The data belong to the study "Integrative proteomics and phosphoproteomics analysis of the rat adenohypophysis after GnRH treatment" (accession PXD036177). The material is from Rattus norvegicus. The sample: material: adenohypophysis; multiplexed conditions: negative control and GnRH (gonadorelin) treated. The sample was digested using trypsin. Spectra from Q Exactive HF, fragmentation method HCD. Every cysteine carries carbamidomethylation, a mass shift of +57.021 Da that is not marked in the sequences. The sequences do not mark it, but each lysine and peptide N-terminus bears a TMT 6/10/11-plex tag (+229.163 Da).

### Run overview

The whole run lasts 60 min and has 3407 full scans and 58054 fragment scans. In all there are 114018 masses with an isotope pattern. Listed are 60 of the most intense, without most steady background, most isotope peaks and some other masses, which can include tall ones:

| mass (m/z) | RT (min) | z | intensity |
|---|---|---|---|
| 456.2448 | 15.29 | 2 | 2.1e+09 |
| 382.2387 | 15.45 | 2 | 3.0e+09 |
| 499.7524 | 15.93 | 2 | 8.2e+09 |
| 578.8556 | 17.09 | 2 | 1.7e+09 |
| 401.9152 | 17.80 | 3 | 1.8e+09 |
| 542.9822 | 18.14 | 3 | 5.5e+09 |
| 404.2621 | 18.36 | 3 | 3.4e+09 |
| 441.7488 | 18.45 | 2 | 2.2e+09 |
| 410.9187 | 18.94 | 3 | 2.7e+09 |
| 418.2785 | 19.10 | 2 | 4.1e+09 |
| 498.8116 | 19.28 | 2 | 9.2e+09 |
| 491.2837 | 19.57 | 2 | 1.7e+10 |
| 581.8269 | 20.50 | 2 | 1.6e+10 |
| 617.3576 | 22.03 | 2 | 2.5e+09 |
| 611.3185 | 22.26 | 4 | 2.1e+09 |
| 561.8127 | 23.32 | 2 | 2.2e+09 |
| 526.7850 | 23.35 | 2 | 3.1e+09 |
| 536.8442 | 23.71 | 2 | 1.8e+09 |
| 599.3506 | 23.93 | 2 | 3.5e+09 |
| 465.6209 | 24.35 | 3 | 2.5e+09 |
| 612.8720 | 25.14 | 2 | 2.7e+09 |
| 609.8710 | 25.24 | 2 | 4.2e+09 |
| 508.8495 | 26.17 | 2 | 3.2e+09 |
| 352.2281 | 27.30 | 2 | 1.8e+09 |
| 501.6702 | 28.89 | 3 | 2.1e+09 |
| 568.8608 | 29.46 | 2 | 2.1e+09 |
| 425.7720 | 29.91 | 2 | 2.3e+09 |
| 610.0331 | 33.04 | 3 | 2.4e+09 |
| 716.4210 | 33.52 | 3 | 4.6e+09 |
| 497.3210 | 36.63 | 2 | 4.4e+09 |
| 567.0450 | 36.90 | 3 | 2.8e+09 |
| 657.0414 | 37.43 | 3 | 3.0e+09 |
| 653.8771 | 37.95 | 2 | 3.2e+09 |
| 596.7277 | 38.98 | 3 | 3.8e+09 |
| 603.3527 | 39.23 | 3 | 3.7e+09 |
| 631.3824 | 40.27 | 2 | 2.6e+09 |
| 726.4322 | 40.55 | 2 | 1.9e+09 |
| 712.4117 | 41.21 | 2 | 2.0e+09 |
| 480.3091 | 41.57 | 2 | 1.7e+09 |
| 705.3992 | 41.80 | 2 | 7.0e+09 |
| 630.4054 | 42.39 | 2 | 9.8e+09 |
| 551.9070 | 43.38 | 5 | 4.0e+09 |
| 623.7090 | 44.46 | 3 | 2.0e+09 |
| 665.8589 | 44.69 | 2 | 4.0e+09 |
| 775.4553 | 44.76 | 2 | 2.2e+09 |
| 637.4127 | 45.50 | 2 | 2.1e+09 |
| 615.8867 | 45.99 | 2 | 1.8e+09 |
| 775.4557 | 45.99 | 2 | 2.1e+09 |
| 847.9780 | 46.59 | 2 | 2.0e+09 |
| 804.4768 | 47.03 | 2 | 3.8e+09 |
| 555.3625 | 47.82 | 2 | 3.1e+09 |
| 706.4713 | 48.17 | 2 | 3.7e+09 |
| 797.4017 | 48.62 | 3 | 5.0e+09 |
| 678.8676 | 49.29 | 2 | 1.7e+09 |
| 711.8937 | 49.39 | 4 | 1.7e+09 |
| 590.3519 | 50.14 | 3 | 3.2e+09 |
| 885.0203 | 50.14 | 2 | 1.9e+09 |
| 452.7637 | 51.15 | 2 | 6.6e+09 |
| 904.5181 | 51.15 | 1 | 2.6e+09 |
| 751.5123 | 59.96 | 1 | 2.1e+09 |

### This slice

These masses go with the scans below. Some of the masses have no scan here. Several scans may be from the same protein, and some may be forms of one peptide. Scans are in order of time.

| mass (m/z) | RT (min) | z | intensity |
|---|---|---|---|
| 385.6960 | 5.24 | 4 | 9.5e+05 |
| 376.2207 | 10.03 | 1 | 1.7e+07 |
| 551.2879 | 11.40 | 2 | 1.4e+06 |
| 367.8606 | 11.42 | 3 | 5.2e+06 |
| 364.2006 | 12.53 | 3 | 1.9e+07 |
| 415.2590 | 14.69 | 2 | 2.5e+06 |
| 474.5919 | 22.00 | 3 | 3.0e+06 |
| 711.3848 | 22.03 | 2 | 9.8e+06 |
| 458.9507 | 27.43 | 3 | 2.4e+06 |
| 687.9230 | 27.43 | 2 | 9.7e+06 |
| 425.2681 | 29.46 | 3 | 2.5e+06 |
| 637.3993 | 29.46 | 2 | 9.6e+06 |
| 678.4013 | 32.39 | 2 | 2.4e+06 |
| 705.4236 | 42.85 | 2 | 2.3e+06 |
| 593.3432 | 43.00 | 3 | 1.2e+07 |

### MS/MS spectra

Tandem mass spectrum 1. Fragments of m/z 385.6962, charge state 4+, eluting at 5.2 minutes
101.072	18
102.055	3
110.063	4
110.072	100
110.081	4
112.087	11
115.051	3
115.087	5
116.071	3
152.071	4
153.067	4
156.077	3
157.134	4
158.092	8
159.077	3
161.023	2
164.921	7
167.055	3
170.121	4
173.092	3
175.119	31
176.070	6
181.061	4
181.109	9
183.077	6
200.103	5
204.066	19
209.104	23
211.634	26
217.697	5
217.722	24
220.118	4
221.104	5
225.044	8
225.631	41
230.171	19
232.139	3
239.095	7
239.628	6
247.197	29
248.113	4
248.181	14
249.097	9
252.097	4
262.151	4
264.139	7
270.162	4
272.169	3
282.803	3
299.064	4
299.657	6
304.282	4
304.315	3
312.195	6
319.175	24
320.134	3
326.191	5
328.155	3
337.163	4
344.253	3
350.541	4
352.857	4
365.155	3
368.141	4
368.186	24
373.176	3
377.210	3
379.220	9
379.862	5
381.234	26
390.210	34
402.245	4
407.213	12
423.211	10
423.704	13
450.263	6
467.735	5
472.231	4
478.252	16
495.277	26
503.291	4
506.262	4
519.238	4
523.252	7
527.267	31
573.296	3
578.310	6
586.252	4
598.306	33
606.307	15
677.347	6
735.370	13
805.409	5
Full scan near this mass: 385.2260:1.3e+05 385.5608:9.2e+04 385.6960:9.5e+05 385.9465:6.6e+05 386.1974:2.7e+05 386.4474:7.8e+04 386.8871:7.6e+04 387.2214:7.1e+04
Best candidate: unidentified

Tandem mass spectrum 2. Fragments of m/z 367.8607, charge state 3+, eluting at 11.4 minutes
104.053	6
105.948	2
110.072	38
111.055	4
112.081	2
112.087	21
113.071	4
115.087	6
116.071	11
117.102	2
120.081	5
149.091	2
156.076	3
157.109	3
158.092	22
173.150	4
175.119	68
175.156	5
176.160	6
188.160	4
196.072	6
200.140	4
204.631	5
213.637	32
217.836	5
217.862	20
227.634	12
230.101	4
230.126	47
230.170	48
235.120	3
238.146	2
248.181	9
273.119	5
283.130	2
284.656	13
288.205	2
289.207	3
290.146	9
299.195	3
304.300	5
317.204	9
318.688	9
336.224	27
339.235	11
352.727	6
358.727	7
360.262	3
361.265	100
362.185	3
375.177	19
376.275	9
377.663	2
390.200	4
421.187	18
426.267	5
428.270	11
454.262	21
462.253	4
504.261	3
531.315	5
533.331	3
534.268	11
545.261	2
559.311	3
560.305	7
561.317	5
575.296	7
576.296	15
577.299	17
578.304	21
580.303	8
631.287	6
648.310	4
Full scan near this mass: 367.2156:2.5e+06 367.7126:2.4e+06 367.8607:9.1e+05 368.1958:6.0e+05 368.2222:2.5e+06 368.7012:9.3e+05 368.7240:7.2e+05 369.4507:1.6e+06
Best candidate: SHNLMDR
Match probability: 0.99
From: Zinc finger CCCH-type antiviral protein 1 (Zc3hav1, Q8K3Y6)
Peak labels: 175.119 -> y1 | 230.170 -> tag ion | 110.072 -> imm. H | 158.092 -> y1-NH3 | 454.262 -> b2 | 112.087 -> imm. R-NH3 | 421.187 -> y3 | 284.656 -> b3^2 | 227.634 -> b2^2 | 534.268 -> y4 | 290.146 -> y2 | 317.204 -> b1 | 104.053 -> imm. M | 631.287 -> y5-NH3 | 426.267 -> a2 | 273.119 -> y2-NH3 | 648.310 -> y5 | 289.207 -> a1 | 362.185 -> parent-NH3^3 | 157.109 -> y1-H2O

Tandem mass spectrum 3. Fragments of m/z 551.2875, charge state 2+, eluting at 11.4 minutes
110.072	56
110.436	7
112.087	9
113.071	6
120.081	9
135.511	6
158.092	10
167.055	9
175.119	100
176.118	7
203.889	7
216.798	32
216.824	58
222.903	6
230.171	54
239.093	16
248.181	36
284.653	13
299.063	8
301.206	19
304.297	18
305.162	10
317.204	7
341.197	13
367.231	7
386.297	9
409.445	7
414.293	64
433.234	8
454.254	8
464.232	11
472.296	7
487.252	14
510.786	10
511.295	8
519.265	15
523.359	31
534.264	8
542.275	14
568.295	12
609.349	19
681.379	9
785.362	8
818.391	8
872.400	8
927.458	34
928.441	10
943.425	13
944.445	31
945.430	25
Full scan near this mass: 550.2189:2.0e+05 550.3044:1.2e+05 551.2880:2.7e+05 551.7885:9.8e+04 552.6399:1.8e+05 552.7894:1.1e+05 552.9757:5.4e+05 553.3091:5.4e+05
The same neutral mass as scan 2, in a different charge state and at about the same time. The peaks in common include that scan's b1, b2, y1 and y4.
Best candidate: SHNLMDR
Match probability: 0.85
From: Zinc finger CCCH-type antiviral protein 1 (Zc3hav1, Q8K3Y6)
Peak labels: 175.119 -> y1 | 110.072 -> imm. H | 927.458 -> b6 | 542.275 -> parent-H2O^2 | 341.197 -> b4^2 | 568.295 -> b3 | 464.232 -> b6^2 | 158.092 -> y1-NH3 | 112.087 -> imm. R-NH3 | 681.379 -> b4 | 534.264 -> y4 | 454.254 -> b2 | 785.362 -> y6 | 317.204 -> b1

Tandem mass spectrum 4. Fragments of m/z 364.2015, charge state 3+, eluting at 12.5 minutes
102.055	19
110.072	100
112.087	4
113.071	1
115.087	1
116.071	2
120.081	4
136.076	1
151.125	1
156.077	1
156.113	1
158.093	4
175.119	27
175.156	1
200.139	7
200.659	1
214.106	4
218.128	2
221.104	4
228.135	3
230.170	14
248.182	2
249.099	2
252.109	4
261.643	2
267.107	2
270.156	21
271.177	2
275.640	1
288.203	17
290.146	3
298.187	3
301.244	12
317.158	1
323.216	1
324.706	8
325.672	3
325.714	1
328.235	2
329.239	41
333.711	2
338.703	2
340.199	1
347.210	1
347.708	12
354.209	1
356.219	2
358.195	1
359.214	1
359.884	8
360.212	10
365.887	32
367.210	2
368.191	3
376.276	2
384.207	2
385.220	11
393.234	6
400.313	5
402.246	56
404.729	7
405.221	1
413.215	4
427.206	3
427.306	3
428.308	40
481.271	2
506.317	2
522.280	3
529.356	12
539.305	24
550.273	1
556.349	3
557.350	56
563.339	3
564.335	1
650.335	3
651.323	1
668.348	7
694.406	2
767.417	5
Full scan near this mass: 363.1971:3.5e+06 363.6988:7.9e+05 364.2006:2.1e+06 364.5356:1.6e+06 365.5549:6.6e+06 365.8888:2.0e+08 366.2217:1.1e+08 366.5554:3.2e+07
Best candidate: YLGTHDR
Match probability: 0.98
From: Zinc finger CCCH-type antiviral protein 1 (Zc3hav1, Q8K3Y6)
Peak labels: 110.072 -> imm. H | 175.119 -> y1 | 230.170 -> tag ion | 393.234 -> b1 | 112.087 -> imm. R-NH3 | 158.093 -> y1-NH3 | 214.106 -> y3^2 | 290.146 -> y2 | 563.339 -> b3 | 427.206 -> y3 | 506.317 -> b2 | 358.195 -> parent-H2O^3 | 136.076 -> imm. Y

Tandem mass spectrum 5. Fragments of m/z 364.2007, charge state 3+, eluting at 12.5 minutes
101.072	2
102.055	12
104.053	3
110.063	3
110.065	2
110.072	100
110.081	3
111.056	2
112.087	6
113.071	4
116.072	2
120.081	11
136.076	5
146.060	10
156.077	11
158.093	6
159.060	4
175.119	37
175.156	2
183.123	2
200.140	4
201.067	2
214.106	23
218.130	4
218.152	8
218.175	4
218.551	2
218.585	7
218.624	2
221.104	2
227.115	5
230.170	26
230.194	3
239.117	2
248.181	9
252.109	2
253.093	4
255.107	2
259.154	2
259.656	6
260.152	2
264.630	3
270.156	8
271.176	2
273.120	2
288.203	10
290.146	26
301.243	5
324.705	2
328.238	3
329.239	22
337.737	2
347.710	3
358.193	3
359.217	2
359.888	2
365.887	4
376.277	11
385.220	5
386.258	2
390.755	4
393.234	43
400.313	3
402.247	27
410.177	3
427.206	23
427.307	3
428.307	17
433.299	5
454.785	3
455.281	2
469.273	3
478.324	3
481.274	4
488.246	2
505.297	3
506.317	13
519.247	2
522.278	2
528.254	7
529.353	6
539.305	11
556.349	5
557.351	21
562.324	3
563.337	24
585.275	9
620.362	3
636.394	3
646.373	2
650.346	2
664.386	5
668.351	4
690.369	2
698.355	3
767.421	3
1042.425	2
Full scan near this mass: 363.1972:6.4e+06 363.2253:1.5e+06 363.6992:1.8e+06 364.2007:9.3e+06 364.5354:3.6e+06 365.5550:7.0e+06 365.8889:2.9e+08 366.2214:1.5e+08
Same precursor as scan 4 and at about the same time. Recurring here: that scan's b1, b2, b3, y1, y2, y3 and y3^2.
Best candidate: YLGTHDR
Match probability: 0.99
From: Zinc finger CCCH-type antiviral protein 1 (Zc3hav1, Q8K3Y6)
Peak labels: 110.072 -> imm. H | 393.234 -> b1 | 175.119 -> y1 | 290.146 -> y2 | 230.170 -> tag ion | 563.337 -> b3 | 214.106 -> y3^2 | 427.206 -> y3 | 506.317 -> b2 | 585.275 -> y5 | 528.254 -> y4 | 112.087 -> imm. R-NH3 | 158.093 -> y1-NH3 | 664.386 -> b4 | 136.076 -> imm. Y | 253.093 -> internal HD | 264.630 -> y4^2 | 358.193 -> parent-H2O^3 | 478.324 -> a2 | 410.177 -> y3-NH3 | 636.394 -> a4 | 698.355 -> y6 | 273.120 -> y2-NH3 | 646.373 -> b4-H2O

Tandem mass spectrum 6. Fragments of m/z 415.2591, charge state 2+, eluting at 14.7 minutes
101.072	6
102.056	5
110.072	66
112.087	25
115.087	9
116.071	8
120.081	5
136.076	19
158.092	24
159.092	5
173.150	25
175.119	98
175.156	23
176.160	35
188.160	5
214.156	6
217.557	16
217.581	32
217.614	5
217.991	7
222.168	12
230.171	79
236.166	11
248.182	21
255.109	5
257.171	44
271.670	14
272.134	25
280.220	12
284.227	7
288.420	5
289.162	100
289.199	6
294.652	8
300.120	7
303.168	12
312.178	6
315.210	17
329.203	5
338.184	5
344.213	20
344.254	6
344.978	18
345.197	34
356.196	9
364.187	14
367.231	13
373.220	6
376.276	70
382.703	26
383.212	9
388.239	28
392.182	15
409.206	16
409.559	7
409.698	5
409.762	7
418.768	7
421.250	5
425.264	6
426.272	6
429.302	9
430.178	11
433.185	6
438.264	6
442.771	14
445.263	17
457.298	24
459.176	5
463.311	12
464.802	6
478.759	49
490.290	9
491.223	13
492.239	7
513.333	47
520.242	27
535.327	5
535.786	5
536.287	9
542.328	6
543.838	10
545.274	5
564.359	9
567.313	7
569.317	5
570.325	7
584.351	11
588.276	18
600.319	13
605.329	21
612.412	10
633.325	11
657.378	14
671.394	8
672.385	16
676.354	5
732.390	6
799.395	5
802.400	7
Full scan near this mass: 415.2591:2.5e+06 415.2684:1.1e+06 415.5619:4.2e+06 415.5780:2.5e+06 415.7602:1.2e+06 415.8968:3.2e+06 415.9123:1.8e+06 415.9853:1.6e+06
Best candidate: no reliable match

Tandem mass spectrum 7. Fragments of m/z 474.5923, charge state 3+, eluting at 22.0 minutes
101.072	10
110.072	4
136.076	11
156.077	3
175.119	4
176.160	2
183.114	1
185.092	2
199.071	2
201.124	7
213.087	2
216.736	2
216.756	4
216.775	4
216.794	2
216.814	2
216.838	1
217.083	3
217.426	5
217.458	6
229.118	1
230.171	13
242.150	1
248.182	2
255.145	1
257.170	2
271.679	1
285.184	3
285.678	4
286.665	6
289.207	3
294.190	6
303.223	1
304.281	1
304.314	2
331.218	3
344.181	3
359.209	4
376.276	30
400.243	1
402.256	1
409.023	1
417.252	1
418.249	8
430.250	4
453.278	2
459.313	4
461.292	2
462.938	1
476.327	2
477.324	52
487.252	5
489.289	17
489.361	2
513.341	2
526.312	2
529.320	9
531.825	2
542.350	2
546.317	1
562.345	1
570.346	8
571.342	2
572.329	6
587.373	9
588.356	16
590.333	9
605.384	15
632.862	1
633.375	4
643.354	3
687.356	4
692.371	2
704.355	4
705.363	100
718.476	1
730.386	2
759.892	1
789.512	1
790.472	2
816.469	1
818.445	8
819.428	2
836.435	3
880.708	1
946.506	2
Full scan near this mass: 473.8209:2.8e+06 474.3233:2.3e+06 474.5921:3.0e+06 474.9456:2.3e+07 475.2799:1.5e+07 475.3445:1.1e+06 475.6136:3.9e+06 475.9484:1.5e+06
Best candidate: EAVYSGVQSPR
Match probability: 0.90
From: Zinc finger CCCH-type antiviral protein 1 (Zc3hav1, Q8K3Y6)
Peak labels: 230.171 -> tag ion | 136.076 -> imm. Y | 101.072 -> imm. Q | 529.320 -> b3 | 359.209 -> b1 | 430.250 -> b2 | 175.119 -> y1 | 331.218 -> a1 | 836.435 -> b6 | 643.354 -> y6 | 730.386 -> y7 | 255.145 -> y2-NH3 | 402.256 -> a2
Probably mixed in: TSATDLQTK (3+, m/z 474.95): 376.276 -> y1 | 418.249 -> b2 | 477.324 -> y2 | 489.289 -> b3 | 590.333 -> b4 | 605.384 -> y3 | 705.363 -> b5 | 818.445 -> b6 | 946.506 -> b7

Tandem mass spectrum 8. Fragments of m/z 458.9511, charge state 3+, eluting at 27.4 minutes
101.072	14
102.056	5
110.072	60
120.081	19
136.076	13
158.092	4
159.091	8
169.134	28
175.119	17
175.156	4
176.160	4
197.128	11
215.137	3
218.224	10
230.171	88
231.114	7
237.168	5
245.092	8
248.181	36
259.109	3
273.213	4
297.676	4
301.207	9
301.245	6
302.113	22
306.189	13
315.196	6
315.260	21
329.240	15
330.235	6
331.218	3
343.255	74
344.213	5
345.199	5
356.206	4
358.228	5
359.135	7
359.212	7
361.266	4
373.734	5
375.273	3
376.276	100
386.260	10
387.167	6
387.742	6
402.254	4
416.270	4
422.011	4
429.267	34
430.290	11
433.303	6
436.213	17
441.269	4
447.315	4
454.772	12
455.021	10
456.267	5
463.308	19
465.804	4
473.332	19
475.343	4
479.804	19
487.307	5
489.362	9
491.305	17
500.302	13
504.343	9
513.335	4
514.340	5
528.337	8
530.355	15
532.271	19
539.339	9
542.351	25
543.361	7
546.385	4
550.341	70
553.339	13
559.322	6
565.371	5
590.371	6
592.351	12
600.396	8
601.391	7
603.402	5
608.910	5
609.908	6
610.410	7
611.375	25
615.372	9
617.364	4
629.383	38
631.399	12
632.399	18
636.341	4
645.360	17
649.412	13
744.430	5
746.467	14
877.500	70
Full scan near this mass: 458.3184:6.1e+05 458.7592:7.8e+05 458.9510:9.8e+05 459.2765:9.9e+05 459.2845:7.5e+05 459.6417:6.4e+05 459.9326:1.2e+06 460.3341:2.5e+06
Best candidate: AQLSPVSSK
Match probability: 0.99
From: Zinc finger CCCH-type antiviral protein 1 (Zc3hav1, Q8K3Y6)
Peak labels: 376.276 -> y1 | 230.171 -> tag ion | 550.341 -> y3 | 629.383 -> b4 | 429.267 -> b2 | 542.351 -> b3 | 611.375 -> b4-H2O | 463.308 -> y2 | 101.072 -> imm. Q | 746.467 -> y5 | 649.412 -> y4 | 631.399 -> y4-H2O | 301.207 -> b1 | 601.391 -> a4 | 373.734 -> y5^2 | 273.213 -> a1

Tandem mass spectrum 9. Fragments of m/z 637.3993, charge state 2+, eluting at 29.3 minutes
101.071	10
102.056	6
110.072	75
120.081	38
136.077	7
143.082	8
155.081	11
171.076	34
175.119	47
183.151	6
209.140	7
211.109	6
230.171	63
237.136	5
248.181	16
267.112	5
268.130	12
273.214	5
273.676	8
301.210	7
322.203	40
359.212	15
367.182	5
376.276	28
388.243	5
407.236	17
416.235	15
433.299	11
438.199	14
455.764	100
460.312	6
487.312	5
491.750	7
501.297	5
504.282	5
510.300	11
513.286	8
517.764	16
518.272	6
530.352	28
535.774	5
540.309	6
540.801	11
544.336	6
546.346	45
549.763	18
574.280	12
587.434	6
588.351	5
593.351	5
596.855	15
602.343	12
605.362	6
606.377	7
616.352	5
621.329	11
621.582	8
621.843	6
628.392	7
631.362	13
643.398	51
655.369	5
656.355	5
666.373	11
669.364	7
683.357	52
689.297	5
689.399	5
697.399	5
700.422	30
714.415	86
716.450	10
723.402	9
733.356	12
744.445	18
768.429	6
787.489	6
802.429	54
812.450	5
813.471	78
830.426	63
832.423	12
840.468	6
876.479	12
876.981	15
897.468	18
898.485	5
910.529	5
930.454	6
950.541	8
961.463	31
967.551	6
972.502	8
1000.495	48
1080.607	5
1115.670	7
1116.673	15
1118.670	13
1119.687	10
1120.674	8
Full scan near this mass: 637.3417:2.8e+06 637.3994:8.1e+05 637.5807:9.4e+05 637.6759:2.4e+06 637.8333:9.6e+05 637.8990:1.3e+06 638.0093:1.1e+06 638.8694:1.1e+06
Best candidate: ASVSGIPGK
Match probability: 0.90
From: Zinc finger CCCH-type antiviral protein 1 (Zc3hav1, Q8K3Y6)
Peak labels: 230.171 -> tag ion | 376.276 -> y1 | 530.352 -> y3 | 744.445 -> b6 | 631.362 -> b5 | 433.299 -> y2 | 716.450 -> a6 | 301.210 -> b1 | 628.392 -> parent-H2O^2 | 787.489 -> y6 | 388.243 -> b2 | 273.214 -> a1 | 487.312 -> b3
Probably mixed in: NM[Oxidation]QNVEHVPLTLDR (3+, m/z 637.67): 175.119 -> y1 | 504.282 -> y4 | 714.415 -> y6 | 733.356 -> b4 | 832.423 -> b5 | 950.541 -> y8 | 961.463 -> b6

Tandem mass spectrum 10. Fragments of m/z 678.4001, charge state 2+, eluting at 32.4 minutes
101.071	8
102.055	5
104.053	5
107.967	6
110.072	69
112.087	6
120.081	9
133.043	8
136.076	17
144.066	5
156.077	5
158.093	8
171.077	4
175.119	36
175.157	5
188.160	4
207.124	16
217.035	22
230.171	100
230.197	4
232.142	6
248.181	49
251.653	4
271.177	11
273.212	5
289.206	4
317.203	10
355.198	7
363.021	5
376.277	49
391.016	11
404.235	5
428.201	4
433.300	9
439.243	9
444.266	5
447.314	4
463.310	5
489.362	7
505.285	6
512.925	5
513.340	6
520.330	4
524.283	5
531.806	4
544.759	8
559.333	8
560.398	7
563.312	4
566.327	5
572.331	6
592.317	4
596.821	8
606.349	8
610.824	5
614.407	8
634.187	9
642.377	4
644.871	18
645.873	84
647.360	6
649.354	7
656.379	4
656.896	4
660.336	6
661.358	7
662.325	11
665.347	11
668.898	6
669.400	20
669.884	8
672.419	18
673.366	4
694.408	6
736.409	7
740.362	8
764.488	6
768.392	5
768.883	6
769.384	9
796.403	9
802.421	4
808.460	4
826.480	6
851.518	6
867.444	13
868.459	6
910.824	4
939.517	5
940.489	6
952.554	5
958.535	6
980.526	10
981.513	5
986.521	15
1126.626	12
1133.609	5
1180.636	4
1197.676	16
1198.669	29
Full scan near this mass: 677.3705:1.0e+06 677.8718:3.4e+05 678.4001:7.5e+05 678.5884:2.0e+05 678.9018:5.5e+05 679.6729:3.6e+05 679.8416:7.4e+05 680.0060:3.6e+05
Best candidate: SSTSGFAIK
Match probability: 0.99
From: Zinc finger CCCH-type antiviral protein 1 (Zc3hav1, Q8K3Y6)
Peak labels: 230.171 -> tag ion | 376.277 -> y1 | 669.400 -> parent-H2O^2 | 867.444 -> b7 | 980.526 -> b8 | 317.203 -> b1 | 120.081 -> imm. F | 796.403 -> b6 | 669.884 -> parent-NH3^2 | 560.398 -> y3 | 489.362 -> y2 | 764.488 -> y5 | 505.285 -> b3 | 851.518 -> y6 | 404.235 -> b2 | 289.206 -> a1 | 592.317 -> b4

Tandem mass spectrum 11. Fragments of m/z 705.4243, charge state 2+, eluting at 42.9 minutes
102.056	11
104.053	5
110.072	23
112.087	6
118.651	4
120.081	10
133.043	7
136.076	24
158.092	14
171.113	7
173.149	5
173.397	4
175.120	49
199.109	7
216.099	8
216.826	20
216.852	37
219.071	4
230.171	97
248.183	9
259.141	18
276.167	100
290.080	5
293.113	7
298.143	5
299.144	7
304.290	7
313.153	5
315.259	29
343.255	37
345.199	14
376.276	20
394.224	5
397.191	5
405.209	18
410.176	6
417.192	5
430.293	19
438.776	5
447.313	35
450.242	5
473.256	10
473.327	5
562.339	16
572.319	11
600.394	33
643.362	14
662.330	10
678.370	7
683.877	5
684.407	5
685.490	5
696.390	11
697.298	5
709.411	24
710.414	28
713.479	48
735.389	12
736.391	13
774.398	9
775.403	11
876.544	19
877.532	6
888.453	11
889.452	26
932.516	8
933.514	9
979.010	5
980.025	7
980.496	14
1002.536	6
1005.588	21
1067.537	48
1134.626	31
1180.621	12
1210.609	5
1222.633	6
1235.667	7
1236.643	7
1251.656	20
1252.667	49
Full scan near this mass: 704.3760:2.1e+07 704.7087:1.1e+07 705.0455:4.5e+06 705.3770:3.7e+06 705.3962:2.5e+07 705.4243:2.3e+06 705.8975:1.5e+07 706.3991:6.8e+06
Best candidate: none found
Some peaks fit a peptide that may have been co-isolated: ISGLIYEETR (2+, m/z 705.40): 175.120 -> y1 | 276.167 -> y2 | 405.209 -> y3 | 600.394 -> b4 | 713.479 -> b5 | 876.544 -> b6 | 1005.588 -> b7 | 1067.537 -> y9 | 1134.626 -> b8 | 1235.667 -> b9

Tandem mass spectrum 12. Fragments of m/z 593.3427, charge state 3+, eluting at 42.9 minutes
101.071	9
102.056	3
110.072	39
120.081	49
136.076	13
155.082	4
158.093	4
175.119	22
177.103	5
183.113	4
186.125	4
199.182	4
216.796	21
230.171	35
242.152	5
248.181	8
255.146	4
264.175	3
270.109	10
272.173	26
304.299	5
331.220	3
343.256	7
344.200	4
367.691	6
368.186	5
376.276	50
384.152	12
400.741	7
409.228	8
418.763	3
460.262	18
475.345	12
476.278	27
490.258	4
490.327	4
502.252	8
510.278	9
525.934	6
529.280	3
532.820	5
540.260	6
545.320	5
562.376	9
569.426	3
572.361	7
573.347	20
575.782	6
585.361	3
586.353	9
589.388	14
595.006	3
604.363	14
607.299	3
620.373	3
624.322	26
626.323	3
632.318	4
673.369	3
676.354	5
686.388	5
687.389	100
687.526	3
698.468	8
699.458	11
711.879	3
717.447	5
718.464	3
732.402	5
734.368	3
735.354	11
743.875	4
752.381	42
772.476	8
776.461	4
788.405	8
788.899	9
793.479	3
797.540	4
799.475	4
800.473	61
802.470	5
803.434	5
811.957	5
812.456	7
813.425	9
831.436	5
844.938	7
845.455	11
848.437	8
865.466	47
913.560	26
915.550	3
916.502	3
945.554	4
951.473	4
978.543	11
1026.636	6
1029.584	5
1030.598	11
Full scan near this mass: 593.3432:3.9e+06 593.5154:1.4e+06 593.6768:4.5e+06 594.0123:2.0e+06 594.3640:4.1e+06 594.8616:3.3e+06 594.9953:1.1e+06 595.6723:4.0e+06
Best candidate: TELNLLLQNTHPR
Match probability: 0.99
From: RBR-type E3 ubiquitin transferase (Rnf31, E9PU29)
Peak labels: 687.389 -> b4 | 800.473 -> b5 | 865.466 -> y7 | 752.381 -> y6 | 110.072 -> imm. H | 230.171 -> tag ion | 624.322 -> y5 | 272.173 -> y2 | 913.560 -> b6 | 175.119 -> y1 | 573.347 -> b3 | 460.262 -> b2 | 735.354 -> y6-NH3 | 978.543 -> y8 | 510.278 -> y4 | 101.071 -> imm. Q | 409.228 -> y3 | 772.476 -> a5 | 848.437 -> y7-NH3 | 1026.636 -> b7 | 367.691 -> y6-H2O^2 | 242.152 -> internal LQ | 255.146 -> y2-NH3 | 158.093 -> y1-NH3 | 102.056 -> imm. E | 734.368 -> y6-H2O | 607.299 -> y5-NH3 | 331.220 -> b1

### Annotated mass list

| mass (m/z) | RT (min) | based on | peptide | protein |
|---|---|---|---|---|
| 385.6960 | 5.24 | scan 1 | unknown | - |
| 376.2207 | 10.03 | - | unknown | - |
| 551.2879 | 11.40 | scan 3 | SHNLMDR | Zc3hav1 |
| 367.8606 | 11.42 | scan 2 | SHNLMDR | Zc3hav1 |
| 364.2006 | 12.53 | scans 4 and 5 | YLGTHDR | Zc3hav1 |
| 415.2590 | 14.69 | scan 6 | unknown | - |
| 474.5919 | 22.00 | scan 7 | EAVYSGVQSPR | Zc3hav1 |
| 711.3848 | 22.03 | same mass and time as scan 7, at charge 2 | EAVYSGVQSPR | Zc3hav1 |
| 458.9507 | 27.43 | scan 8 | AQLSPVSSK | Zc3hav1 |
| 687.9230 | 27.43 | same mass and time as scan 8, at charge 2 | AQLSPVSSK | Zc3hav1 |
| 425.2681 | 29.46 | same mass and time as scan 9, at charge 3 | ASVSGIPGK | Zc3hav1 |
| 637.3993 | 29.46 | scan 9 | ASVSGIPGK | Zc3hav1 |
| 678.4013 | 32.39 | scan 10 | SSTSGFAIK | Zc3hav1 |
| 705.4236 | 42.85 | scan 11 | unknown | - |
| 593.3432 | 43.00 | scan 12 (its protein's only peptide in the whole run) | TELNLLLQNTHPR | Rnf31 (rests on one peptide) |

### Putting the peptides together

- Scans 2, 3, 4, 5, 7, 8, 9 and 10: 6 peptides of Zinc finger CCCH-type antiviral protein 1 (Zc3hav1, Q8K3Y6). These scans cover residues 190-196, 297-312, 397-405, 482-490 and 498-508 of its 776 residues.